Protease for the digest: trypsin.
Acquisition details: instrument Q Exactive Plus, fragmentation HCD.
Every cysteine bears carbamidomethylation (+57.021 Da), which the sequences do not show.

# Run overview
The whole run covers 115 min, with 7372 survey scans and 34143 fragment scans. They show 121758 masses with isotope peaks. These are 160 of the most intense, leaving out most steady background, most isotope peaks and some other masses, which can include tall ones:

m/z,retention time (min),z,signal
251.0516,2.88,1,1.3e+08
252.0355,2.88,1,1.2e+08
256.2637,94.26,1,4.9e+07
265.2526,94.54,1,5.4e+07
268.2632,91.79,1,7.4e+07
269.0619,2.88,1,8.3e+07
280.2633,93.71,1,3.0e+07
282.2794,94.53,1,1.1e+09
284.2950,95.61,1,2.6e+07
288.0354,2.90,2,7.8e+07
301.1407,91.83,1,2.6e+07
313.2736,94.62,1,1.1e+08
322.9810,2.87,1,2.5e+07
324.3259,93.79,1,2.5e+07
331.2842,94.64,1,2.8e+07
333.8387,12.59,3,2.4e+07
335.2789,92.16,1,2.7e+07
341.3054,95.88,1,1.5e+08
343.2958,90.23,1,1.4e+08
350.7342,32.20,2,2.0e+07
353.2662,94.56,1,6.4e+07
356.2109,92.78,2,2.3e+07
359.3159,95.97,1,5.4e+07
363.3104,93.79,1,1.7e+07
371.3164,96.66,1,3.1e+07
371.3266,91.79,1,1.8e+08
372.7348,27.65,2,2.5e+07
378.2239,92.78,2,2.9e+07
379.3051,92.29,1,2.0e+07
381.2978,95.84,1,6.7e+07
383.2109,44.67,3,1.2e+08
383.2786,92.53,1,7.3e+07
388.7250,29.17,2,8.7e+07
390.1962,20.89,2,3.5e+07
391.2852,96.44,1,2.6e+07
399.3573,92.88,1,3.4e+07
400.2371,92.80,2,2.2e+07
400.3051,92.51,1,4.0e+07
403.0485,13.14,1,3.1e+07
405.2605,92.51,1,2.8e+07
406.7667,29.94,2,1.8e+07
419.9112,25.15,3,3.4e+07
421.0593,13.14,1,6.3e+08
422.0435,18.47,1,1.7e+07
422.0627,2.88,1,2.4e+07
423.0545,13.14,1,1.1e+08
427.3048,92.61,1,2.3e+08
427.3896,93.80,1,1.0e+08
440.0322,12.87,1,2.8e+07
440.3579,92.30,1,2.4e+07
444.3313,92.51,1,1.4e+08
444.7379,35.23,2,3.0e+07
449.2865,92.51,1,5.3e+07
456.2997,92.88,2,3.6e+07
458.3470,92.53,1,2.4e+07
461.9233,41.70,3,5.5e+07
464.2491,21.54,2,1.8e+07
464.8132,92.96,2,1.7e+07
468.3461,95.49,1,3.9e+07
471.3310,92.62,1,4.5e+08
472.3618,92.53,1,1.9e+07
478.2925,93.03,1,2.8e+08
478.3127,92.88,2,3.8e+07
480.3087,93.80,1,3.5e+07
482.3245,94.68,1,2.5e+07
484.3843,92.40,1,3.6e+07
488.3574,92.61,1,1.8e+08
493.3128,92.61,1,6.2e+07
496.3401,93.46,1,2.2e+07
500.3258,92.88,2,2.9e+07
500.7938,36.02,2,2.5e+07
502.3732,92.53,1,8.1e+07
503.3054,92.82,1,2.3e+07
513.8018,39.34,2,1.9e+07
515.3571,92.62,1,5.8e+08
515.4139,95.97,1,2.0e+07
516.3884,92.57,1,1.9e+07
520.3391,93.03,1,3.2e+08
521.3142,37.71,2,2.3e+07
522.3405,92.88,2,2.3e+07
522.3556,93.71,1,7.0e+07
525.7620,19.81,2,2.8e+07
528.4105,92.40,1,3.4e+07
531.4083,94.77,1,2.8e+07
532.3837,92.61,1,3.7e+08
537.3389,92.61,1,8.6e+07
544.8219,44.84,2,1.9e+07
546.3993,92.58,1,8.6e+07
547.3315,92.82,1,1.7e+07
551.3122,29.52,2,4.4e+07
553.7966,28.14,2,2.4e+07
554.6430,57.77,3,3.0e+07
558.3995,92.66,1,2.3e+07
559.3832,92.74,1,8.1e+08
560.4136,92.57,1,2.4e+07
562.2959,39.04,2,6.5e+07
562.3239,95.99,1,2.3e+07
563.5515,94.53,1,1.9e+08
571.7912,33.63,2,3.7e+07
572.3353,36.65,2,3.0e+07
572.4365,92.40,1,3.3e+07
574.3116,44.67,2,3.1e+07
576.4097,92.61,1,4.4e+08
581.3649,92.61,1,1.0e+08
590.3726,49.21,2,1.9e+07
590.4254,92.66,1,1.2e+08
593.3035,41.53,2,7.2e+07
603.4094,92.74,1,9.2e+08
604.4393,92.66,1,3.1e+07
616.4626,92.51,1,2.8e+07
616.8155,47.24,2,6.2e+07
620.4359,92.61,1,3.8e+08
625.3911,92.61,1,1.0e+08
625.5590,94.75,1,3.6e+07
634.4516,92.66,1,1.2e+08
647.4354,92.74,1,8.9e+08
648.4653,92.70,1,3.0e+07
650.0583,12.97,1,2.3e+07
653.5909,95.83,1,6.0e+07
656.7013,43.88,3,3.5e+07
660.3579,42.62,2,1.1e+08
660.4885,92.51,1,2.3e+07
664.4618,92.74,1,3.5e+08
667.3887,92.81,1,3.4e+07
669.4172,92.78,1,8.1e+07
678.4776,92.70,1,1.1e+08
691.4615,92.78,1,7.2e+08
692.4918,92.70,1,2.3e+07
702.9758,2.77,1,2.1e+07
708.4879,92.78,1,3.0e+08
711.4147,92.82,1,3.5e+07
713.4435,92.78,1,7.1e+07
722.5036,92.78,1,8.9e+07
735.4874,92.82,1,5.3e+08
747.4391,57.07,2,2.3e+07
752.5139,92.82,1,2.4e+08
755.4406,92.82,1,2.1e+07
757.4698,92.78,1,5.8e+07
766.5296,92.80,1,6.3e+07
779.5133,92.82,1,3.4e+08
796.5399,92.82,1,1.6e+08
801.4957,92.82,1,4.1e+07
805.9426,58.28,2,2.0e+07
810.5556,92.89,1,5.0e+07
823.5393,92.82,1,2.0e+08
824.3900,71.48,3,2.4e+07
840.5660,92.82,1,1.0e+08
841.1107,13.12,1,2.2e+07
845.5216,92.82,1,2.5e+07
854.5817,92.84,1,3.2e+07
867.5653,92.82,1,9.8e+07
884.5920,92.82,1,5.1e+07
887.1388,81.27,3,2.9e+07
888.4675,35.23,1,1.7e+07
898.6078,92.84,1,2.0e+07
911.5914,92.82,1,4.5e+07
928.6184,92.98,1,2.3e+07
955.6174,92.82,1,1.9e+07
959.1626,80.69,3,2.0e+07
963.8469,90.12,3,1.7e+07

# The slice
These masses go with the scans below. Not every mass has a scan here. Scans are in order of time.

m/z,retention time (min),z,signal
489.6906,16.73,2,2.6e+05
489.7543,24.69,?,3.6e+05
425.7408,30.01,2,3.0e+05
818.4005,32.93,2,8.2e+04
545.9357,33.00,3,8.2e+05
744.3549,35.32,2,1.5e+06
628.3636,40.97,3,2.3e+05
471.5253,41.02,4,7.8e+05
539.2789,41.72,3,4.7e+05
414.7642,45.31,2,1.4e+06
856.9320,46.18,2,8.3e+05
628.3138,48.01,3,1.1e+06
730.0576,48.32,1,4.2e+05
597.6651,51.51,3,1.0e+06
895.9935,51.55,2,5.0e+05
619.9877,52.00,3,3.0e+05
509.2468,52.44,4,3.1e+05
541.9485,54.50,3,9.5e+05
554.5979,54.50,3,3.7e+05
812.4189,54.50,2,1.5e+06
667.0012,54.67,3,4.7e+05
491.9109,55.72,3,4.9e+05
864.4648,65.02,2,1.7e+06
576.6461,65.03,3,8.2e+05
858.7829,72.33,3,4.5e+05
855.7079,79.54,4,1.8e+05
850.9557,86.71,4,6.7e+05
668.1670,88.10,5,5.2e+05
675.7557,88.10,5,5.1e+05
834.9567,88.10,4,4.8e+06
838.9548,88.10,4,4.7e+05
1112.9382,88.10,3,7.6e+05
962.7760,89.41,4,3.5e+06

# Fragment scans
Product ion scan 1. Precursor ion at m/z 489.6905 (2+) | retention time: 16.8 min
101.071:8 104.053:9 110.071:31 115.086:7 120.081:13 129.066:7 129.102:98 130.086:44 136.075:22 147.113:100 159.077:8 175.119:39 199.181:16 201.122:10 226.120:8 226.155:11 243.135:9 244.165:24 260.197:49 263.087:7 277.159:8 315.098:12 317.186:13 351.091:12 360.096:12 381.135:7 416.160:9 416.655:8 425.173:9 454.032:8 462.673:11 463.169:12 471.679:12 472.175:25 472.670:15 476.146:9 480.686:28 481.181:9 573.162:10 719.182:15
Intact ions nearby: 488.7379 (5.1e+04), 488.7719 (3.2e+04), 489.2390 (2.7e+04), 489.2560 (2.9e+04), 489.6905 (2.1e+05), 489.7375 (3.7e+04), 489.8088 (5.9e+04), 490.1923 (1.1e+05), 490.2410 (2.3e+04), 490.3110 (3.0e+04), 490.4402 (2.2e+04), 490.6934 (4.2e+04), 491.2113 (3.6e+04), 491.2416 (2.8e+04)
Sequence: not identified

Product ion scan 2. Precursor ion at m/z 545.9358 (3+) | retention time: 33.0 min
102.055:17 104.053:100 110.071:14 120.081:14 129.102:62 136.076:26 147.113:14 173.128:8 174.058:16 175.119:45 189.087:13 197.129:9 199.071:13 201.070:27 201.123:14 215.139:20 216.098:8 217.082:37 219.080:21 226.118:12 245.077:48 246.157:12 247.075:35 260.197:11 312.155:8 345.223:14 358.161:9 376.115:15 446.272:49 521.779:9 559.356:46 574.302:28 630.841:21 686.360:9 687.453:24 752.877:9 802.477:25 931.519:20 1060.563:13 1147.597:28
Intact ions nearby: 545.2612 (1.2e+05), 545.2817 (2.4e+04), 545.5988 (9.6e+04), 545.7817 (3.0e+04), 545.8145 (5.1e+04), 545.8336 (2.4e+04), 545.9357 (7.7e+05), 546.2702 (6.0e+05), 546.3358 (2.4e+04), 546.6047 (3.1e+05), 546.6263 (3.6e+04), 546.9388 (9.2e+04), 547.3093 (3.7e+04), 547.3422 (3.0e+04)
Sequence: MDELSEEDKLTVAR (99%)
Fragment annotation:
104.05: M immonium
446.27: y4
245.08: int DE
559.36: y5
175.12: y1
217.08: int SE
247.08: b2
574.30: y10²⁺
1147.60: y10
802.48: y7
687.45: y6
630.84: y11²⁺
219.08: a2
215.14: int LT
931.52: y8
102.06: E immonium
376.12: b3
201.12: int LS
345.22: y3
199.07: int SE-H2O
1060.56: y9
189.09: int SE-CO
246.16: y2
752.88: y13²⁺
358.16: int DEL
521.78: y9-H2O²⁺
686.36: y12-H2O²⁺
197.13: int LT-H2O
173.13: int LS-CO

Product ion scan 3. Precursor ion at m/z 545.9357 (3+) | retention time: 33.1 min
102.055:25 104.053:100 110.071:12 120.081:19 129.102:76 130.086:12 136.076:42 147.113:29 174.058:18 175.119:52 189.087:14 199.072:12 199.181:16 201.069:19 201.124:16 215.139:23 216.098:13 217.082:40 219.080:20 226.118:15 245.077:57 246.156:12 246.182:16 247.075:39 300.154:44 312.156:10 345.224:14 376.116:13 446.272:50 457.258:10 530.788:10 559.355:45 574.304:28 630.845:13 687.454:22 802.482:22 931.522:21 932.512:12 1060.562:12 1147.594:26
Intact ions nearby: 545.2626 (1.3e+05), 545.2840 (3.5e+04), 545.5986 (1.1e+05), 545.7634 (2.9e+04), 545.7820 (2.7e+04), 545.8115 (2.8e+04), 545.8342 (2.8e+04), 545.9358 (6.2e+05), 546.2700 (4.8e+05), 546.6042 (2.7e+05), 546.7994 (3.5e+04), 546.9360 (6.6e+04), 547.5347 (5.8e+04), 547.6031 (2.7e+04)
The same precursor as scan 2 and at about the same time. The peaks in common include scan 2's y5, y6, y7, y8, y9, y10, y10²⁺ and y11²⁺.
Sequence: MDELSEEDKLTVAR (99%)
Fragment annotation:
104.05: M immonium
245.08: int DE
175.12: y1
446.27: y4
559.36: y5
217.08: int SE
247.08: b2
574.30: y10²⁺
1147.59: y10
102.06: E immonium
215.14: int LT
802.48: y7
687.45: y6
931.52: y8
219.08: a2
201.12: int LS
345.22: y3
189.09: int SE-CO
630.85: y11²⁺
376.12: b3
246.16: y2
1060.56: y9
199.07: int SE-H2O
457.26: y8-H2O²⁺
530.79: y9²⁺

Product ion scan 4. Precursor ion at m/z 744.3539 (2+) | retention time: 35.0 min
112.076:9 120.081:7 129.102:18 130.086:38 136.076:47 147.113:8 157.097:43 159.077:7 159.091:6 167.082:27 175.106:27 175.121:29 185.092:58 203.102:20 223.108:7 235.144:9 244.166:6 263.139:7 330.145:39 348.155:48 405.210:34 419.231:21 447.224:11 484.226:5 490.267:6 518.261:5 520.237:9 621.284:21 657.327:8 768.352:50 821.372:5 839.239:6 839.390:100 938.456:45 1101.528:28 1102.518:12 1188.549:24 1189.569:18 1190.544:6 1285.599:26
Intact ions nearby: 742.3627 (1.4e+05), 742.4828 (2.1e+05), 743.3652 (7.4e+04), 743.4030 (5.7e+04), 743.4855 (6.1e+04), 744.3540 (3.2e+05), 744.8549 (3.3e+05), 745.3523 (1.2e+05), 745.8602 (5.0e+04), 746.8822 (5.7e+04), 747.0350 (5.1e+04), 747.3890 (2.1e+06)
Sequence: none found

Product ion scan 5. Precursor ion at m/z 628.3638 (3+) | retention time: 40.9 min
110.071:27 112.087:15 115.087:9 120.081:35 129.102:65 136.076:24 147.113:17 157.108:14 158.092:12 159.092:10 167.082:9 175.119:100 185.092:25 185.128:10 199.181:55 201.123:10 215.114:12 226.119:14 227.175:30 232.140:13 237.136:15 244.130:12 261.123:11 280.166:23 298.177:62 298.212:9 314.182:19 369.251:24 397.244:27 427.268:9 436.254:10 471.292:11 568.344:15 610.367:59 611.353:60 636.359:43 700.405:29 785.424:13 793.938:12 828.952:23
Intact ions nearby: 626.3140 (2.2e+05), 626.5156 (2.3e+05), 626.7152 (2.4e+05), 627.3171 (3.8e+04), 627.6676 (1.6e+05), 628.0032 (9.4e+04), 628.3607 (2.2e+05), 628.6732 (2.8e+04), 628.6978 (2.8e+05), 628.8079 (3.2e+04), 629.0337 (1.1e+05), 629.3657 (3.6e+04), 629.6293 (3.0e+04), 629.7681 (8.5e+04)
Sequence: ILAADKPYILPDELRR (90%)
Fragment annotation:
175.12: y1
298.18: b6-NH3²⁺
199.18: a2
636.36: y10²⁺
227.18: b2
700.41: y11²⁺
136.08: Y immonium
369.25: b4
828.95: y14²⁺
112.09: R-NH3 immonium
157.11: y1-H2O
785.42: y6
158.09: y1-NH3
244.13: int DK
261.12: int PY
185.13: int LA
298.21: b3

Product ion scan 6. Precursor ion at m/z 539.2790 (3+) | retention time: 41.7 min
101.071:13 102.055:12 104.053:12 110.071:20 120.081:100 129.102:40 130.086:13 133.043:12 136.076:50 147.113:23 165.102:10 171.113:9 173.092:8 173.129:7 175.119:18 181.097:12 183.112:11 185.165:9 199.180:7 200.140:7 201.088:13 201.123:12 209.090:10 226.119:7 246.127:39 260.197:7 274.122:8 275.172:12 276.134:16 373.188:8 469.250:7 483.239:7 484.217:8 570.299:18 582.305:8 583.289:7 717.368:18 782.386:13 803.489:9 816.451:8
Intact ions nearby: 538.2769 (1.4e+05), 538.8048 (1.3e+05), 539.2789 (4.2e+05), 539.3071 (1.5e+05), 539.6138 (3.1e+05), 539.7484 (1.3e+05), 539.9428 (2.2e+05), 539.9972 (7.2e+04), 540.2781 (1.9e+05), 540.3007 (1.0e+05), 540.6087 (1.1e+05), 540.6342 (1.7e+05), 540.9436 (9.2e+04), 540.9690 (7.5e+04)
Sequence: QPFQVAEVFTGHAGK (99%)
Fragment annotation:
120.08: F immonium
129.10: y1-H2O
147.11: y1
110.07: H immonium
570.30: y6
717.37: y7
276.13: int FQ
130.09: y1-NH3
201.09: int AE
782.39: b7-H2O
101.07: a1
102.06: E immonium
275.17: y3
209.09: b2-NH3
171.11: int VA
373.19: b3
582.31: b5-H2O
484.22: b4-NH3
173.09: int AE-CO
469.25: y5
226.12: b2
483.24: b4-H2O
583.29: b5-NH3

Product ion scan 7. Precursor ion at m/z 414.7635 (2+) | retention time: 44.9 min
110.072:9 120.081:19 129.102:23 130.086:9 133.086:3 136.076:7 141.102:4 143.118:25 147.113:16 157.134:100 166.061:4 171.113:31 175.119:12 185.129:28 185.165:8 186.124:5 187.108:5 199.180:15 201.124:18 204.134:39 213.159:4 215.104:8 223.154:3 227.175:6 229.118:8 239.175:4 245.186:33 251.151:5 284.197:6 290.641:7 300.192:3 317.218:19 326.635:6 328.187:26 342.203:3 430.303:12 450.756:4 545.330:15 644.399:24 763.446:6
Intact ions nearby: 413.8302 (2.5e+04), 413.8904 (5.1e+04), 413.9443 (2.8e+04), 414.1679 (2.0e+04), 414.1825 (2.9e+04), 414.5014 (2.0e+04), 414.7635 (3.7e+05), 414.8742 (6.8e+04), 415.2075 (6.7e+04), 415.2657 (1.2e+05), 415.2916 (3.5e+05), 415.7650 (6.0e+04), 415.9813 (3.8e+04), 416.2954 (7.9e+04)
Sequence: AIE[Methyl]LALGK (75%) / ADLVILGK (10%)
More than one sequence is compatible with the scan.
Fragment annotation for the first candidate:
157.13: a2
204.13: y2
171.11: int LG
185.13: b2
328.19: b3
143.12: int LG-CO
644.40: y6
129.10: y1-H2O
317.22: y3
147.11: y1
130.09: y1-NH3
187.11: y2-NH3
186.12: y2-H2O
300.19: a3

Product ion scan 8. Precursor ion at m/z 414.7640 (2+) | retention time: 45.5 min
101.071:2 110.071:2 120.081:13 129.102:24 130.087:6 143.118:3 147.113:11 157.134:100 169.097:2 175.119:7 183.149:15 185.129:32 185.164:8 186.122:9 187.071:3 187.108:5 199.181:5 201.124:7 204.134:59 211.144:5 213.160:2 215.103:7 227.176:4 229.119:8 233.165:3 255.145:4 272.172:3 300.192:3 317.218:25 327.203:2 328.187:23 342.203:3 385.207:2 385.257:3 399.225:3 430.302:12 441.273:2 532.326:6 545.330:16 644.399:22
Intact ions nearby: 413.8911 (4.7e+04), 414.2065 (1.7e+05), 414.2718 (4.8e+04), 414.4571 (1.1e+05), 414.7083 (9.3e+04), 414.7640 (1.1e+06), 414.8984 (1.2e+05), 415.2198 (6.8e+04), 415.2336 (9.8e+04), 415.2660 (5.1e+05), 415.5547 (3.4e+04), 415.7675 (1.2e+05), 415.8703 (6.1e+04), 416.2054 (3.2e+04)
Sequence: ADLVILGK (55%) / AIE[Methyl]LALGK (30%)
More than one sequence is compatible with the scan.
Fragment annotation for the first candidate:
204.13: y2
317.22: y3
129.10: y1-H2O
328.19: int DLV
430.30: y4
147.11: y1
186.12: y2-H2O
130.09: y1-NH3
187.11: y2-NH3
187.07: b2
300.19: y3-NH3
399.23: b4
441.27: int DLVI

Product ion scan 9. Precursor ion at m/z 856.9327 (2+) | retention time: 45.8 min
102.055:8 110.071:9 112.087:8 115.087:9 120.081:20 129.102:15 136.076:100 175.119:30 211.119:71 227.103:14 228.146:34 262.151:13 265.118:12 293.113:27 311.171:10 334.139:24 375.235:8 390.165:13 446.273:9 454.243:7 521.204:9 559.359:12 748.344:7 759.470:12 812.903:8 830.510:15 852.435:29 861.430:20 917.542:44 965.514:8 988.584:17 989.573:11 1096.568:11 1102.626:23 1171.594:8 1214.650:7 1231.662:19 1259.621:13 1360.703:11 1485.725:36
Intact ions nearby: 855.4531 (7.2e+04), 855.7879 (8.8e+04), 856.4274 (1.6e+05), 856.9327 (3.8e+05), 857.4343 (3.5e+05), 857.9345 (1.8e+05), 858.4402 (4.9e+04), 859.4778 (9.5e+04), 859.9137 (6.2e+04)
Sequence: ARPEFM[Oxidation]LPVNFYGR (90%)
Fragment annotation:
136.08: Y immonium
211.12: b2-NH3
1485.73: y12
228.15: b2
175.12: y1
852.44: y7
120.08: F immonium
861.43: b7
227.10: int PE
1259.62: y10
311.17: int PVN
521.20: int PEFM[Oxidation]
1171.59: b10
112.09: R-NH3 immonium
102.06: E immonium
965.51: y8
812.90: y13-NH3²⁺
748.34: b6
454.24: b4

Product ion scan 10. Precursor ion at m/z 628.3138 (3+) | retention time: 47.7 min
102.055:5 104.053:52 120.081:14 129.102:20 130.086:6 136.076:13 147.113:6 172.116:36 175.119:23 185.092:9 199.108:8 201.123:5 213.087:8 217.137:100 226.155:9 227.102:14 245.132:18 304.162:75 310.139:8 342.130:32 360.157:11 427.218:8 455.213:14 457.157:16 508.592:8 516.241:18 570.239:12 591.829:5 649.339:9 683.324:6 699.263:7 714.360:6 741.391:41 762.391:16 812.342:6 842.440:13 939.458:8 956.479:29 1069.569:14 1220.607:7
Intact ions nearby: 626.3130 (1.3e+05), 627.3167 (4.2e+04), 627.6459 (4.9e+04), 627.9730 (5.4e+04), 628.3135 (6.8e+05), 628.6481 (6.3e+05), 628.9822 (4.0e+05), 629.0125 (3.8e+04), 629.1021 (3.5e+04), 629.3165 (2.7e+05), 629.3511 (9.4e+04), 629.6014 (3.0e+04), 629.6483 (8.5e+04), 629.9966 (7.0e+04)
Sequence: no peptide assigned

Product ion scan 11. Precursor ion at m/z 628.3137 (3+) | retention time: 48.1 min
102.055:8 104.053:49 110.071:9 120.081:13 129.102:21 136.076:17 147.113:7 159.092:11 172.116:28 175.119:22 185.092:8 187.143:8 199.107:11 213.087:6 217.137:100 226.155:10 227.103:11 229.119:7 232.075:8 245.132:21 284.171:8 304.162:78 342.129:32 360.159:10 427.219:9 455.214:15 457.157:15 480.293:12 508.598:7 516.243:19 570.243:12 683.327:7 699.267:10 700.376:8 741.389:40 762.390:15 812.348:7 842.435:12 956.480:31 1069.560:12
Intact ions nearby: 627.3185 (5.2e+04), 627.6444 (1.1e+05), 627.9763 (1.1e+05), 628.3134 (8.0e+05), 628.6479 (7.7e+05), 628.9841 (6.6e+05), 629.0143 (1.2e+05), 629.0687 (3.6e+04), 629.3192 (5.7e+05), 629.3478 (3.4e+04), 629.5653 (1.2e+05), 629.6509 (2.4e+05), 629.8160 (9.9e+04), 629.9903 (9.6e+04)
Sequence: unknown

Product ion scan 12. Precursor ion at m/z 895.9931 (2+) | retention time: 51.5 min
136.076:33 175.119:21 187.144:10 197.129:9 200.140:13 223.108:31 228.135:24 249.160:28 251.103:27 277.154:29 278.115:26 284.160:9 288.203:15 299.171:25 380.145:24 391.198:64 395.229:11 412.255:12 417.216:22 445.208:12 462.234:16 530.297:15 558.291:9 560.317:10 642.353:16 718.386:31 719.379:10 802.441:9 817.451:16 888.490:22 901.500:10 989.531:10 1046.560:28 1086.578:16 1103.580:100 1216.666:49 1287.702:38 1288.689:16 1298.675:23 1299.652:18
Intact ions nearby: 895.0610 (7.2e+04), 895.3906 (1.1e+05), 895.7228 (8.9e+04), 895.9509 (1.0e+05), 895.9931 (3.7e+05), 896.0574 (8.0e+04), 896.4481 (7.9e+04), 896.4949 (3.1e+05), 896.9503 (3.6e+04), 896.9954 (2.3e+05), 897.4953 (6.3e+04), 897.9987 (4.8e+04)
Sequence: VYQLALGGTAVGTGLNTR (99%)
Fragment annotation:
1103.58: y12
391.20: b3
1216.67: y13
1287.70: y14
136.08: Y immonium
718.39: y7
1046.56: y11
299.17: int ALGG
228.14: int LN
888.49: y9
175.12: y1
817.45: y8
1288.69: b14
200.14: int LN-CO
989.53: y10
560.32: y5
802.44: b8
558.29: b5-NH3

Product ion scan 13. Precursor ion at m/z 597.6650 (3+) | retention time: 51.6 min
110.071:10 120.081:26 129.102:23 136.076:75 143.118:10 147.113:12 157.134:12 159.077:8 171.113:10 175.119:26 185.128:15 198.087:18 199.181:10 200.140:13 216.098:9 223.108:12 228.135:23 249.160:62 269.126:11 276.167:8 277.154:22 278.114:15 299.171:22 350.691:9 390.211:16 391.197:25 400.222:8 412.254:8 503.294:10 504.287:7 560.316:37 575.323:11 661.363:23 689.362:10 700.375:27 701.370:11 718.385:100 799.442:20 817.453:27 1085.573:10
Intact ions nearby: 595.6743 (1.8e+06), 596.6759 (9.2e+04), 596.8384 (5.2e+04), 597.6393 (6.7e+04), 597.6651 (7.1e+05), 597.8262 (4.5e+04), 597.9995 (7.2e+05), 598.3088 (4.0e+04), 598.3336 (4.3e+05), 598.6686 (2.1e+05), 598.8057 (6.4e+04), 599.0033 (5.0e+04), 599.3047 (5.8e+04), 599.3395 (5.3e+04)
Same neutral mass as scan 12, in a different charge state and at about the same time. Shared peaks include that scan's b3, y1, y5, y7 and y8.
Sequence: VYQLALGGTAVGTGLNTR (99%)
Fragment annotation:
718.39: y7
136.08: Y immonium
560.32: y5
700.38: y7-H2O
817.45: y8
175.12: y1
391.20: b3
228.14: int LN
661.36: y6
299.17: int ALGG
799.44: y8-H2O
198.09: int NT-H2O
390.21: y3
185.13: int LA
200.14: int LN-CO
157.13: int LA-CO
575.32: b5
171.11: int LG
143.12: int LG-CO
1085.57: y12-H2O
503.29: y4
350.69: y7-H2O²⁺
216.10: int NT
400.22: y8-H2O²⁺
159.08: int GT
276.17: y2
504.29: b4

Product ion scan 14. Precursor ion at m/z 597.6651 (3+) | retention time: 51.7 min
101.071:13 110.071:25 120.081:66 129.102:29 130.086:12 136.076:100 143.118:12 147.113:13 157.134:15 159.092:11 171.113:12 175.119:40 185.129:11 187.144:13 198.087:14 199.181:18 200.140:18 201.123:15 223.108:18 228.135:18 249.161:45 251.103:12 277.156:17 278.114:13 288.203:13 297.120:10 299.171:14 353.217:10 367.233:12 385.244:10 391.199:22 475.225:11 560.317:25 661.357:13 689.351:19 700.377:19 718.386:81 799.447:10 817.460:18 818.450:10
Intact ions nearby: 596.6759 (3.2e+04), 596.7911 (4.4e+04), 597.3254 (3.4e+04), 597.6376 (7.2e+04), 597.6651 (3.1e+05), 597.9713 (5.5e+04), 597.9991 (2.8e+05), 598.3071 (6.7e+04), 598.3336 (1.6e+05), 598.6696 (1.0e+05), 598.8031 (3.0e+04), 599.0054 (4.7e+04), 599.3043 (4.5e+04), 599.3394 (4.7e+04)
The same precursor as scan 13 and at about the same time. Shared peaks include scan 13's b3, y1, y5, y6, y7 and y8.
Sequence: VYQLALGGTAVGTGLNTR (90%)
Fragment annotation:
136.08: Y immonium
718.39: y7
175.12: y1
560.32: y5
391.20: b3
700.38: y7-H2O
817.46: y8
228.14: int LGG
299.17: int ALGG
101.07: Q immonium
661.36: y6
799.45: y8-H2O

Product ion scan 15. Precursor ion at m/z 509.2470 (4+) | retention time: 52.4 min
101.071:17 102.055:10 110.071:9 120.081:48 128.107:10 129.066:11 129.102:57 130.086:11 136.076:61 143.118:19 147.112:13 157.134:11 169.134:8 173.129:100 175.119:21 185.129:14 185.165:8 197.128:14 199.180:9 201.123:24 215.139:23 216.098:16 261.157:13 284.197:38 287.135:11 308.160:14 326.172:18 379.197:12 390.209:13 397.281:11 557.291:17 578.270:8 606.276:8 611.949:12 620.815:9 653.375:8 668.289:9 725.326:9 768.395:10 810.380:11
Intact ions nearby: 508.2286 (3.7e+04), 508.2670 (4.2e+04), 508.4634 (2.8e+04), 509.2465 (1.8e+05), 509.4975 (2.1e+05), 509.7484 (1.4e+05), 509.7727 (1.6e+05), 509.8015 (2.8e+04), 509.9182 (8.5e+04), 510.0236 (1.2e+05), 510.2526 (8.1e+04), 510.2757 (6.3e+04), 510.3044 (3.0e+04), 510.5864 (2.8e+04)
Sequence: no reliable match

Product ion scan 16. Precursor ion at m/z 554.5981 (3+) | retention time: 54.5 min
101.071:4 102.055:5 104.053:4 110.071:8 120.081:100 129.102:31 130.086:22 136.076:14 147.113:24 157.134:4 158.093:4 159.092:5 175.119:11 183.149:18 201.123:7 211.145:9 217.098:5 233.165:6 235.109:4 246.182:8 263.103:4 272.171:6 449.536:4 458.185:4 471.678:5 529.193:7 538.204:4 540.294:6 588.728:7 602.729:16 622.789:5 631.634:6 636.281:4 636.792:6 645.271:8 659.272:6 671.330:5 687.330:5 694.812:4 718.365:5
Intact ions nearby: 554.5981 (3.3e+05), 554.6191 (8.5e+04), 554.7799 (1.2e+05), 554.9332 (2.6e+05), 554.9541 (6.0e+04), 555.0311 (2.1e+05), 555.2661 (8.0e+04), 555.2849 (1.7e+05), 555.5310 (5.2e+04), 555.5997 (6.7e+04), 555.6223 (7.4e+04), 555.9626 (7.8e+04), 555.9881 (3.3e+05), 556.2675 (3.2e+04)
Sequence: FDVSQYAPEEIVVK and a calcium ion in place of two protons (+37.947 Da), position not fixed by the fragments (40%)
Fragment annotation:
120.08: F immonium
129.10: y1-H2O
147.11: y1
130.09: y1-NH3
136.08: Y immonium
246.18: y2
102.06: E immonium
235.11: a2
263.10: b2
101.07: Q immonium

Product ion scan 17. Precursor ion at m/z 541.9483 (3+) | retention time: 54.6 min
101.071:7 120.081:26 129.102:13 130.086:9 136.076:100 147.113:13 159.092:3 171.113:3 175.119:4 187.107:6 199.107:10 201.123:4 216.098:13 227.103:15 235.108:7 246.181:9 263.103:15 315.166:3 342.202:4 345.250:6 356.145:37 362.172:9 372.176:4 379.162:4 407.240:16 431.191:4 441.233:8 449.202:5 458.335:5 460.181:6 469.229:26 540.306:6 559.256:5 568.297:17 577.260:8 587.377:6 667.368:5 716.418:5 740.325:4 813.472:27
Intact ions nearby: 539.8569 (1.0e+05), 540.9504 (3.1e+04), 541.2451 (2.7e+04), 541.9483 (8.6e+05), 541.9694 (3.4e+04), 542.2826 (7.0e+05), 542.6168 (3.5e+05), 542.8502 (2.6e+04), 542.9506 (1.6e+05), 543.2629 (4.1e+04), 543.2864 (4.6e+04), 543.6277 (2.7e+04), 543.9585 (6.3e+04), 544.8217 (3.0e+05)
Sequence: FDVSQYAPEEIVVK (99%)
Fragment annotation:
136.08: Y immonium
356.15: int PEE
813.47: y7
469.23: int PEEI
120.08: F immonium
568.30: int PEEIV
407.24: y7²⁺
263.10: b2
227.10: int PE
216.10: int SQ
147.11: y1
129.10: y1-H2O
199.11: int PE-CO
362.17: b3
130.09: y1-NH3
246.18: y2
577.26: b5
101.07: Q immonium
235.11: a2
345.25: y3
587.38: y5
187.11: int VS
559.26: b5-H2O
458.34: y4
716.42: y6
667.37: int PEEIVV
449.20: b4
379.16: int SQY
431.19: b4-H2O
740.33: b6
372.18: int EEI
342.20: int EIV
315.17: int VSQ

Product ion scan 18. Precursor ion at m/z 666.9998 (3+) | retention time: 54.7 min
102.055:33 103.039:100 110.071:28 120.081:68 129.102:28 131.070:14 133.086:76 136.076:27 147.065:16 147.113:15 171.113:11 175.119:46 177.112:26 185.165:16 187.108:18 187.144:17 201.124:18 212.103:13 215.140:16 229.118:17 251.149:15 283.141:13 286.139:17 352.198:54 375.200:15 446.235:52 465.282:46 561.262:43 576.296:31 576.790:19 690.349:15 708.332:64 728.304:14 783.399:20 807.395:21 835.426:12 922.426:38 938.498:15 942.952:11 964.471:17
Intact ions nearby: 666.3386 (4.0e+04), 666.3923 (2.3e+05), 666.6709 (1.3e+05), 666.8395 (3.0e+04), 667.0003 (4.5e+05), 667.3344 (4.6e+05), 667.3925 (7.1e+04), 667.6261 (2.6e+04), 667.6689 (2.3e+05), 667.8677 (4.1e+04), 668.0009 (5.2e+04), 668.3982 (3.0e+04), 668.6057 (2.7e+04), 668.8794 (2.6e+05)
Sequence: LGDFSVIDTEFSNIRER at M+1 (85%)
Fragment annotation:
120.08: F immonium
175.12: y1
102.06: E immonium
576.30: y9²⁺
783.40: y13²⁺
286.14: b3
690.35: y11²⁺
942.95: y16²⁺
171.11: b2

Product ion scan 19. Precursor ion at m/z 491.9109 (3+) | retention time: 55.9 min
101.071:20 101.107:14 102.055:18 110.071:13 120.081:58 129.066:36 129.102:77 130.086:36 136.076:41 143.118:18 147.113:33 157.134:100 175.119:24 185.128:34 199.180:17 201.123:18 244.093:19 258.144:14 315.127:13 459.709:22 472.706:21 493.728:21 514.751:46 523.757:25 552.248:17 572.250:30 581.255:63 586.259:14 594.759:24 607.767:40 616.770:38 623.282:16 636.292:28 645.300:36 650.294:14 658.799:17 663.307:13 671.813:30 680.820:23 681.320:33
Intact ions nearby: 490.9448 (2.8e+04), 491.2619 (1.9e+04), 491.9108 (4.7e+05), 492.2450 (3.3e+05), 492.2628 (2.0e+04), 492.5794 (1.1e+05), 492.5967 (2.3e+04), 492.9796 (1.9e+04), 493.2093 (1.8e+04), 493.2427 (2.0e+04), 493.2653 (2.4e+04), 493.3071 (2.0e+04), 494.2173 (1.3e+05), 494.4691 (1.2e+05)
Sequence: LAGADIETYLLEK + a calcium ion in place of two protons (+37.947 Da) (site open) (40%)
Fragment annotation:
157.13: a2
129.10: y1-H2O
514.75: y8-H2O²⁺
136.08: Y immonium
645.30: y11²⁺
130.09: y1-NH3
185.13: b2
681.32: y12²⁺ M+1
147.11: y1
671.81: y12-H2O²⁺
636.29: y11-H2O²⁺
523.76: y8²⁺
680.82: y12²⁺
244.09: int GAD
102.06: E immonium
101.11: K immonium
258.14: y2-H2O

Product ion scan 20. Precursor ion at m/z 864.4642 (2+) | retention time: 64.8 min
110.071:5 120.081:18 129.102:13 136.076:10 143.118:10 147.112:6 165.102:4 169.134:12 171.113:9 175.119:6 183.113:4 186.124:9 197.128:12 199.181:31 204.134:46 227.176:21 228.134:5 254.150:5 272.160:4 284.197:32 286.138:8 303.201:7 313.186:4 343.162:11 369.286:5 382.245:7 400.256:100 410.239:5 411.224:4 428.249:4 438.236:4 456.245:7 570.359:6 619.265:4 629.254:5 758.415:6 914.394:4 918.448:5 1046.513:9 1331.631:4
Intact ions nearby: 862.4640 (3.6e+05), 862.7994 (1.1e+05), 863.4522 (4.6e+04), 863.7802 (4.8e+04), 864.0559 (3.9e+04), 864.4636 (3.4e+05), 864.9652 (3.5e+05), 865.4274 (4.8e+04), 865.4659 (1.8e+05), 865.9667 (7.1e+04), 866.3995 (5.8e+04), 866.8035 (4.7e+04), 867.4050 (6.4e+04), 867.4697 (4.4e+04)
Sequence: ILGLGDLGACGMGIPVGK (99%)
Fragment annotation:
400.26: y4
204.13: y2
284.20: b3
199.18: a2
227.18: b2
129.10: y1-H2O
197.13: int PV
169.13: int PV-CO
343.16: int GLGD
143.12: int LG-CO
186.12: y2-H2O
1046.51: y11
171.11: int LG
286.14: int LGD
382.25: y4-H2O
303.20: y3
570.36: y6
758.42: y8
147.11: y1
918.45: y9
228.13: int GLG
254.15: int PVG
1331.63: y14

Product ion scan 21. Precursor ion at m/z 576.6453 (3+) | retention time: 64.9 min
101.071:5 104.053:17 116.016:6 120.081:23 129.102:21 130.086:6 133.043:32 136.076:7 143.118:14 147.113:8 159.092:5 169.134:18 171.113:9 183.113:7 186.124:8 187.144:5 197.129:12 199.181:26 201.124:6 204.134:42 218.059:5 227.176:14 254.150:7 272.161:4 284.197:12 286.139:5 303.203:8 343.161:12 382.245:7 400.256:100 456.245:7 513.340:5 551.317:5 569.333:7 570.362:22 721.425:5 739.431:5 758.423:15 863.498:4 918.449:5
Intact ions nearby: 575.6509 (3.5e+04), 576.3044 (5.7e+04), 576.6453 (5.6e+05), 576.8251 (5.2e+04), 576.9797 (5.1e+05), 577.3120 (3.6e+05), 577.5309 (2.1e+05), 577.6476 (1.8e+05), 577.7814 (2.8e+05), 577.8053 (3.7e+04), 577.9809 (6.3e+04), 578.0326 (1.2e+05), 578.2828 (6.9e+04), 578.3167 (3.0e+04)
Same neutral mass as scan 20, at another charge and at about the same time. Recurring here: that scan's b3, y1, y2, y3, y4, y6, y8 and y9.
Sequence: ILGLGDLGACGMGIPVGK (99%)
Fragment annotation:
400.26: y4
204.13: y2
133.04: C(cam) immonium
199.18: a2
570.36: y6
129.10: y1-H2O
169.13: int PV-CO
104.05: M immonium
758.42: y8
227.18: b2
143.12: int LG-CO
343.16: int GLGD
197.13: int PV
284.20: b3
171.11: int LG
186.12: y2-H2O
147.11: y1
303.20: y3
569.33: b6
382.25: y4-H2O
254.15: int PVG
130.09: y1-NH3
739.43: b8
286.14: int LGD
218.06: int CG
513.34: y5
551.32: b6-H2O
721.43: b8-H2O
918.45: y9

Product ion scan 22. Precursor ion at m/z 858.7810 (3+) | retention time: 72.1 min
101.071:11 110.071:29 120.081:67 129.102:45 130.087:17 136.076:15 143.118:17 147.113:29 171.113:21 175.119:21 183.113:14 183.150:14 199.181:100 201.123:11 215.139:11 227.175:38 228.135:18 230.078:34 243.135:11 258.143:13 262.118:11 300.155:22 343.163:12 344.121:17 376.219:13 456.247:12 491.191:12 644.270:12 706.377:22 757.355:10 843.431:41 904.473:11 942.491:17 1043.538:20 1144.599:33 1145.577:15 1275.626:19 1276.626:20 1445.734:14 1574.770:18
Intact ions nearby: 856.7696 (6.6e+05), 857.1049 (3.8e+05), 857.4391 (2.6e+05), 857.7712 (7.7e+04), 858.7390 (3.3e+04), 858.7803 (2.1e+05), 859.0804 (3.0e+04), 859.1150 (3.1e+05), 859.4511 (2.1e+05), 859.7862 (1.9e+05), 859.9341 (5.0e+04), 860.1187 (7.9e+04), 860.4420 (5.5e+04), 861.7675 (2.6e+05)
Sequence: ILNDNFGILEGLMTTVHSATATQK (99%)
Fragment annotation:
199.18: a2
120.08: F immonium
129.10: y1-H2O
843.43: y8
227.18: b2
230.08: int ND
1144.60: y11
110.07: H immonium
147.11: y1
300.16: int LEG
706.38: y7
171.11: int GI
1043.54: y10
1276.63: y12 M+1
1275.63: y12
1574.77: y15
228.14: int LN
942.49: y9
130.09: y1-NH3
344.12: int NDN
143.12: int GI-CO
183.11: int TV-H2O
1445.73: y14
376.22: y3
258.14: y2-NH3
491.19: int NDNF
456.25: b4
343.16: int LND
262.12: int NF
201.12: int TV
215.14: int LE-CO
243.14: int LE
101.07: Q immonium
757.36: b7-NH3

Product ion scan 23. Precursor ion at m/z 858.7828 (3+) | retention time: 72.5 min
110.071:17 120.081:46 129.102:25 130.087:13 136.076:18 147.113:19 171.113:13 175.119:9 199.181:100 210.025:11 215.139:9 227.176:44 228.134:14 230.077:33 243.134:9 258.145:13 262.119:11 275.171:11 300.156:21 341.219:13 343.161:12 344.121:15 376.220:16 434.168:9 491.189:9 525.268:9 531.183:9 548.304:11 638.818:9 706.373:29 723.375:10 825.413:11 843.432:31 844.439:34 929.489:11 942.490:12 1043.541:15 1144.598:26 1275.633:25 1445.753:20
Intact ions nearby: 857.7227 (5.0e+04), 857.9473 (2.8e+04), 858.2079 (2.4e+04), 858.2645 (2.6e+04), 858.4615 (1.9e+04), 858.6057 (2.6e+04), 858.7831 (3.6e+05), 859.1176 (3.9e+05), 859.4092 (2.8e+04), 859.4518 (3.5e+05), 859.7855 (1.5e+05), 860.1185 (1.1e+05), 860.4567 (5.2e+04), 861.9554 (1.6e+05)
Same precursor as scan 22 and at about the same time. Recurring here: that scan's y1, y3, y7, y8, y10, y11, y12 and y14.
Sequence: ILNDNFGILEGLMTTVHSATATQK (99%)
Fragment annotation:
199.18: a2
120.08: F immonium
227.18: b2
844.44: y16²⁺
230.08: int ND
843.43: y8
706.37: y7
1144.60: y11
1275.63: y12
129.10: y1-H2O
300.16: int LEG
1445.75: y14
147.11: y1
110.07: H immonium
376.22: y3
344.12: int NDN
1043.54: y10
228.13: int LN
171.11: int GI
130.09: y1-NH3
341.22: b3
258.15: y2-NH3
343.16: int LND
929.49: y18²⁺
548.30: y5
275.17: y2
262.12: int NF
723.38: y14²⁺
215.14: int LE-CO
491.19: int NDNF
243.13: int LE
434.17: int DNFG

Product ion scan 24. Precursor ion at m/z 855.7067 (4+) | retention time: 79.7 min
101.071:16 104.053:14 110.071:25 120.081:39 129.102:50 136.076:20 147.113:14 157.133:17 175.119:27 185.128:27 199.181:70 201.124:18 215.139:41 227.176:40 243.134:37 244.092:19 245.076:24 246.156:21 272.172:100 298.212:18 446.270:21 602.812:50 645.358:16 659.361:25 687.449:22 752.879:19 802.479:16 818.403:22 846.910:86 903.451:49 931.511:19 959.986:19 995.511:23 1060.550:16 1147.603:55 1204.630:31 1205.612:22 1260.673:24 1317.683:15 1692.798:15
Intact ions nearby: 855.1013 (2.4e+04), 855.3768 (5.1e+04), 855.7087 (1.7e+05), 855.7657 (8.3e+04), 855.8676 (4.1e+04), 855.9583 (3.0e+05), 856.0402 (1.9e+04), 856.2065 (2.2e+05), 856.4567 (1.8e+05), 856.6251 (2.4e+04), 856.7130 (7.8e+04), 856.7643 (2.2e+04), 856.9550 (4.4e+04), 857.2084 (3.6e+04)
Compared with scan 2, the neutral mass is about 1784.01 Da heavier. Recurring here: that scan's y2, y4, y6, y7, y8, y9, y10 and y13²⁺.
Sequence: ILQDYKSLQDIIAILGMDELSEEDKLTVAR (99%)
Fragment annotation:
846.91: y15²⁺
199.18: a2
1147.60: y10
602.81: b10²⁺
903.45: y16²⁺
215.14: int LT
227.18: b2
243.13: int EL
1204.63: b10
175.12: y1
185.13: int IA
659.36: b11²⁺
245.08: int DE
1260.67: y11
995.51: y18²⁺
687.45: y6
818.40: y14²⁺
446.27: y4
246.16: y2
136.08: Y immonium
752.88: y13²⁺
959.99: y17²⁺
931.51: y8
244.09: int QD
201.12: int SL
298.21: int IIA
157.13: int IA-CO
1060.55: y9
802.48: y7
101.07: Q immonium
1317.68: b11
1692.80: y15
104.05: M immonium

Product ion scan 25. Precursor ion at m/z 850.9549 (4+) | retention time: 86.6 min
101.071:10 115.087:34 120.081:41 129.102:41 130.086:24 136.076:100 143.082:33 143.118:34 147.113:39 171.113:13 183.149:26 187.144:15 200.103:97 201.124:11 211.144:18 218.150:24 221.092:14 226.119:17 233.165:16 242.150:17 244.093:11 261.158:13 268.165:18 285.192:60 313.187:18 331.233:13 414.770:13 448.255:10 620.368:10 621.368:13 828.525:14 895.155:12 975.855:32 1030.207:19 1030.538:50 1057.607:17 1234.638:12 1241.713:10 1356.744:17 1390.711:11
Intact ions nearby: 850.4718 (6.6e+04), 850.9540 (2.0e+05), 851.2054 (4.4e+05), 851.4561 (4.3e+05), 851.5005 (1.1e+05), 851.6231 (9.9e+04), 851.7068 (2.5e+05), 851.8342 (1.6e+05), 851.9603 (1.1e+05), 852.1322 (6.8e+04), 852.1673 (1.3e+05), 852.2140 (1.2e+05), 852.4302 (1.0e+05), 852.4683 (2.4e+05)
Sequence: none found

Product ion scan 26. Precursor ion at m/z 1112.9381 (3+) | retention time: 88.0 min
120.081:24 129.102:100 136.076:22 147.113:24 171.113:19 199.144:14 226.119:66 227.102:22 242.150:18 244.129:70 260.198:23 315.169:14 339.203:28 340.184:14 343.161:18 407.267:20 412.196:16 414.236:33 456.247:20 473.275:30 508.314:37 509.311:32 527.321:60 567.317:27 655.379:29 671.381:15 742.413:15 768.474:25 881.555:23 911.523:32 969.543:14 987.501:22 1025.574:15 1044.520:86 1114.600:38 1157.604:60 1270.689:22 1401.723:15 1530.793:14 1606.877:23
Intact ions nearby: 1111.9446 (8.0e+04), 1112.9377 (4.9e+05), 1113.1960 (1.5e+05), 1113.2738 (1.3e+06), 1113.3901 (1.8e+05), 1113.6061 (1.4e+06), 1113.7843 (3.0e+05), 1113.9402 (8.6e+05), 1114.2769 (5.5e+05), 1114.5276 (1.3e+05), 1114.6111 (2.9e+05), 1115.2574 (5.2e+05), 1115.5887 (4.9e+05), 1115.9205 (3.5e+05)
Sequence: VADKIQLIENLLDKVNEMIIGGGM[Oxidation]AFTFLK (99%)
Fragment annotation:
129.10: y1-H2O
1044.52: y10
244.13: int DK
1157.60: y11
527.32: b5
508.31: y4
414.24: b4
509.31: b5-H2O
655.38: b6
147.11: y1
120.08: F immonium
260.20: y2
881.56: b8
987.50: y9
1270.69: y12
407.27: y3
456.25: int NLLD
171.11: b2
343.16: int VNE
242.15: int IQ
1401.72: y13
315.17: int ADK

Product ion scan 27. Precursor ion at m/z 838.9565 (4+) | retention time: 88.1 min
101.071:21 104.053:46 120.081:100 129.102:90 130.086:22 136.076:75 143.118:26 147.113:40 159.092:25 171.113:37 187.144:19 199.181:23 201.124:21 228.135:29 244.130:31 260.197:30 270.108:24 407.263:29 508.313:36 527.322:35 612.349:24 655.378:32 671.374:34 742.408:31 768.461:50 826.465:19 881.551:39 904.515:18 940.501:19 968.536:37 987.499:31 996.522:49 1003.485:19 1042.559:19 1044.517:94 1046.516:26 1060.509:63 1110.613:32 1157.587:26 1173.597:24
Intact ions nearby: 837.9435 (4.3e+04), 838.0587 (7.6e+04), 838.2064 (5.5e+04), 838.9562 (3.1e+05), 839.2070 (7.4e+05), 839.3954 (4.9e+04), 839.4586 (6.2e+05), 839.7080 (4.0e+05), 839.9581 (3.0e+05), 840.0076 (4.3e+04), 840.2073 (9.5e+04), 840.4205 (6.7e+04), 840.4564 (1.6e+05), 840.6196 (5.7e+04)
Compared with scan 26, the neutral mass is about 16.00 Da heavier. Recurring here: that scan's b6, b8, y1, y2, y3, y4, y9 and y10.
Sequence: VADKIQLIENLLDKVNEM[Oxidation]IIGGGM[Oxidation]AFTFLK (90%)
Fragment annotation:
120.08: F immonium
1044.52: y10
129.10: y1-H2O
768.46: b7
104.05: M immonium
147.11: y1
881.55: b8
968.54: b17²⁺
171.11: b2
508.31: y4
527.32: b5
655.38: b6
244.13: int DK
987.50: y9
260.20: y2
228.14: int NL
407.26: y3
143.12: a2
130.09: y1-NH3
101.07: Q immonium

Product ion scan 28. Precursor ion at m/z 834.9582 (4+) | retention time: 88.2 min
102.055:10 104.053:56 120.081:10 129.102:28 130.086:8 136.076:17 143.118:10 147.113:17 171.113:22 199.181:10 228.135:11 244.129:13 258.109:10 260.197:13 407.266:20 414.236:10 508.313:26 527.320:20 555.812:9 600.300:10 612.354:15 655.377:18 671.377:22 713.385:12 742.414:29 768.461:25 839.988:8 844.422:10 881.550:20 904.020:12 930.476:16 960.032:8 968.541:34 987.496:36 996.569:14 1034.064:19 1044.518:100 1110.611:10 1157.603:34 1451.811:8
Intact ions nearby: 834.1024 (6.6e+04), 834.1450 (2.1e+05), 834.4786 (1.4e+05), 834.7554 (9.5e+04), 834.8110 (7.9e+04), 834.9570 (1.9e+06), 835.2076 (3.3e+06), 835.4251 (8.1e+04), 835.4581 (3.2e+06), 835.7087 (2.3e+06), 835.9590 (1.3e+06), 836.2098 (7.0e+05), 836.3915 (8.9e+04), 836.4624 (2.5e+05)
The same neutral mass as scan 26, in a different charge state and at about the same time. Shared peaks include that scan's b8, y1, y2, y3, y4, y9, y10 and y11.
Sequence: VADKIQLIENLLDKVNEMIIGGGM[Oxidation]AFTFLK (99%)
Fragment annotation:
1044.52: y10
104.05: M immonium
987.50: y9
1157.60: y11
968.54: b17²⁺
129.10: y1-H2O
508.31: y4
768.46: b7
171.11: b2
881.55: b8
527.32: b5
407.27: y3
1034.06: b18²⁺
655.38: b6
147.11: y1
930.48: y8
260.20: y2
244.13: int DK
904.02: b16²⁺
228.14: int NL
143.12: a2
120.08: F immonium
414.24: b4
102.06: E immonium
960.03: b17-NH3²⁺
130.09: y1-NH3

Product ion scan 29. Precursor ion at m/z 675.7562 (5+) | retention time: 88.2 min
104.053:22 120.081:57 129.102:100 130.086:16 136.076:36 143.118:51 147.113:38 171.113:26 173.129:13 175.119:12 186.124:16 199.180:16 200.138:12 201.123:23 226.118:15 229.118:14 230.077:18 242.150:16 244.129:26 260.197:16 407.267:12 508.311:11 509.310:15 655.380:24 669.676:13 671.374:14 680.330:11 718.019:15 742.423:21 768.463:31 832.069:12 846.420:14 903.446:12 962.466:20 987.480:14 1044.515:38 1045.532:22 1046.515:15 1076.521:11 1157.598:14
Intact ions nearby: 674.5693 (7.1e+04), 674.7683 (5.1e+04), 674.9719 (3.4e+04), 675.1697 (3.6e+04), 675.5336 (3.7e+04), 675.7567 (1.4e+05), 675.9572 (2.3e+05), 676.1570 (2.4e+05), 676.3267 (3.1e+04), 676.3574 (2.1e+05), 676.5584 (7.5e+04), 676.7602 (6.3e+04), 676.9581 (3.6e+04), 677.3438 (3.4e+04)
Sequence: VADKIQLIENLLDKVNEMIIGGGM[Oxidation]AFTFLK, carrying a potassium ion in place of a proton (+37.956 Da) at an undetermined site (40%)
Fragment annotation:
129.10: y1-H2O
120.08: F immonium
143.12: a2
1044.52: y10
147.11: y1
768.46: b7
171.11: b2
244.13: int DK
655.38: b6
201.12: int LD-CO
104.05: M immonium
242.15: int IQ
130.09: y1-NH3
260.20: y2
509.31: b5-H2O
229.12: int LD
1157.60: y11
987.48: y9
832.07: y22³⁺
407.27: y3
508.31: y4

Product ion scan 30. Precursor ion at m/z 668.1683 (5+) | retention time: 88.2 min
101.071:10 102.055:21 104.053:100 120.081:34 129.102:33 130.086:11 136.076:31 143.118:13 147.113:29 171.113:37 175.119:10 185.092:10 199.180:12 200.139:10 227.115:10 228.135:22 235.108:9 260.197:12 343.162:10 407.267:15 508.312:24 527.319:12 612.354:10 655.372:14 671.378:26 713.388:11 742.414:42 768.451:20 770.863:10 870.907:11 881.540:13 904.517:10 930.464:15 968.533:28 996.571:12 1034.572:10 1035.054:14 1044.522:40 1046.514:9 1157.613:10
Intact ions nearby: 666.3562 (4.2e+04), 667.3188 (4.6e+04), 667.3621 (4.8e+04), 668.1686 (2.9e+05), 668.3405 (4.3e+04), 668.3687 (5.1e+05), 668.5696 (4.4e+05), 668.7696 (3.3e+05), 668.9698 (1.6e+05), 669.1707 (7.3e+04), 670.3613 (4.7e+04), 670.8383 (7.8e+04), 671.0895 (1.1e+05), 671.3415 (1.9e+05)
Same neutral mass as scan 28, at another charge and at about the same time. Shared peaks include that scan's b17²⁺, y1, y2, y3, y4, y8, y10 and y11.
Sequence: VADKIQLIENLLDKVNEMIIGGGM[Oxidation]AFTFLK (90%)
Fragment annotation:
104.05: M immonium
1044.52: y10
171.11: b2
120.08: F immonium
129.10: y1-H2O
147.11: y1
968.53: b17²⁺
508.31: y4
228.14: int NL
102.06: E immonium
768.45: b7
407.27: y3
930.46: y8
655.37: b6
143.12: a2
881.54: b8
527.32: b5
260.20: y2
130.09: y1-NH3
343.16: int VNE
1157.61: y11
101.07: Q immonium
200.14: int NL-CO

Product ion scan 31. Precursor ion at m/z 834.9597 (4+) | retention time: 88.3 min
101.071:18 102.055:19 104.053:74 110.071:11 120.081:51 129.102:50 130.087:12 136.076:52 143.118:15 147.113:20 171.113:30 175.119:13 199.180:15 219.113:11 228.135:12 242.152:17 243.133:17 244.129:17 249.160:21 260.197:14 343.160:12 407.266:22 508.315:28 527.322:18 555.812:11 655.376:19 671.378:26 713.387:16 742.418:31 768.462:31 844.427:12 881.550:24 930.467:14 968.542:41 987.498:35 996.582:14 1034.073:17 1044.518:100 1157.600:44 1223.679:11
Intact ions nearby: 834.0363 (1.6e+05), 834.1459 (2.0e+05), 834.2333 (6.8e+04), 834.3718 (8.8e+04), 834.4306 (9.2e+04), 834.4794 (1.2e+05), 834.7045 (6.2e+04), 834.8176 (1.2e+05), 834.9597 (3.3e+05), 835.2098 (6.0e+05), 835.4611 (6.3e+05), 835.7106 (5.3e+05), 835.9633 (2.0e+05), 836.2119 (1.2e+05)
Same neutral mass as scan 30, at another charge and at about the same time. Recurring here: that scan's b17²⁺, y1, y2, y3, y4, y8, y10 and y11.
Sequence: VADKIQLIENLLDKVNEMIIGGGM[Oxidation]AFTFLK (99%)
Fragment annotation:
1044.52: y10
104.05: M immonium
120.08: F immonium
129.10: y1-H2O
1157.60: y11
968.54: b17²⁺
987.50: y9
768.46: b7
171.11: b2
508.32: y4
881.55: b8
407.27: y3
147.11: y1
102.06: E immonium
655.38: b6
527.32: b5
101.07: Q immonium
242.15: int IQ
244.13: int DK
243.13: int IE
1034.07: b18²⁺
143.12: a2
930.47: y8
260.20: y2
343.16: int VNE
228.14: int NL
130.09: y1-NH3
1223.68: b23-H2O²⁺
219.11: int AF

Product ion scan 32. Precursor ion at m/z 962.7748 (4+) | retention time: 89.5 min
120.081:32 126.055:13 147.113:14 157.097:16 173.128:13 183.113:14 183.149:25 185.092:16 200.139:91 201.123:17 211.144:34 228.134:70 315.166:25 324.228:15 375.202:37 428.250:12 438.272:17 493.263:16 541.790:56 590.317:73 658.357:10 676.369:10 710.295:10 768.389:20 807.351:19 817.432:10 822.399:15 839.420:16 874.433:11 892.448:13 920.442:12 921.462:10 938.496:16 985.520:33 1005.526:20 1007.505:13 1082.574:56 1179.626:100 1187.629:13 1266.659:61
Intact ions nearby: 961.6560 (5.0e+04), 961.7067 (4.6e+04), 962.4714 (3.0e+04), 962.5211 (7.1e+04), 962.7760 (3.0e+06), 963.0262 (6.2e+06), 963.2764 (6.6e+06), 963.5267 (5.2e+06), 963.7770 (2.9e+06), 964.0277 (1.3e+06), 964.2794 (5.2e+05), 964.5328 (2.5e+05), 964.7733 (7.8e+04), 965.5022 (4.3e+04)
Sequence: unknown

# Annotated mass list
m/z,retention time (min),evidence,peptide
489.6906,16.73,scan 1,unlabelled
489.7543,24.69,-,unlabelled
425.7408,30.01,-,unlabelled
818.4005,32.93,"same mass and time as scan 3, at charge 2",MDELSEEDKLTVAR
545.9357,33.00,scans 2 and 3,MDELSEEDKLTVAR
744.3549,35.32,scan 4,unlabelled
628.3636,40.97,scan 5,ILAADKPYILPDELRR
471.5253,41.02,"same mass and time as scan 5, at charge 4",ILAADKPYILPDELRR
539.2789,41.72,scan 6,QPFQVAEVFTGHAGK
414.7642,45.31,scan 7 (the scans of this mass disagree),AIE[Methyl]LALGK (uncertain)
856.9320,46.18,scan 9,ARPEFM[Oxidation]LPVNFYGR
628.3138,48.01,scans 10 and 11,unlabelled
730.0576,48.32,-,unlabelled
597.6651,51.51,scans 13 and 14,VYQLALGGTAVGTGLNTR
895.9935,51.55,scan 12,VYQLALGGTAVGTGLNTR
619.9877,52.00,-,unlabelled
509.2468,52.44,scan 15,unlabelled
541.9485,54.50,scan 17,FDVSQYAPEEIVVK
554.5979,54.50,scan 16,"FDVSQYAPEEIVVK, carrying a calcium ion in place of two protons (+37.947 Da) at an undetermined site (only a guess)"
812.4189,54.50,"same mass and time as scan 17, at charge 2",FDVSQYAPEEIVVK
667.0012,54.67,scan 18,LGDFSVIDTEFSNIRER at M+1
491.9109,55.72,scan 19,"LAGADIETYLLEK and a calcium ion in place of two protons (+37.947 Da), position not fixed by the fragments (only a guess)"
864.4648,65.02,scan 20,ILGLGDLGACGMGIPVGK
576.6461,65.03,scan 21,ILGLGDLGACGMGIPVGK
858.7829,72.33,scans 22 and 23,ILNDNFGILEGLMTTVHSATATQK
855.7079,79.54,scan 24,ILQDYKSLQDIIAILGMDELSEEDKLTVAR
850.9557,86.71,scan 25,unlabelled
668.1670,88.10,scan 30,VADKIQLIENLLDKVNEMIIGGGM[Oxidation]AFTFLK
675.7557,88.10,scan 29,"VADKIQLIENLLDKVNEMIIGGGM[Oxidation]AFTFLK and a potassium ion in place of a proton (+37.956 Da), position not fixed by the fragments (only a guess)"
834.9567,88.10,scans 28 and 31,VADKIQLIENLLDKVNEMIIGGGM[Oxidation]AFTFLK
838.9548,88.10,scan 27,VADKIQLIENLLDKVNEM[Oxidation]IIGGGM[Oxidation]AFTFLK
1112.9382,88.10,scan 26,VADKIQLIENLLDKVNEMIIGGGM[Oxidation]AFTFLK
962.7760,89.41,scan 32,unlabelled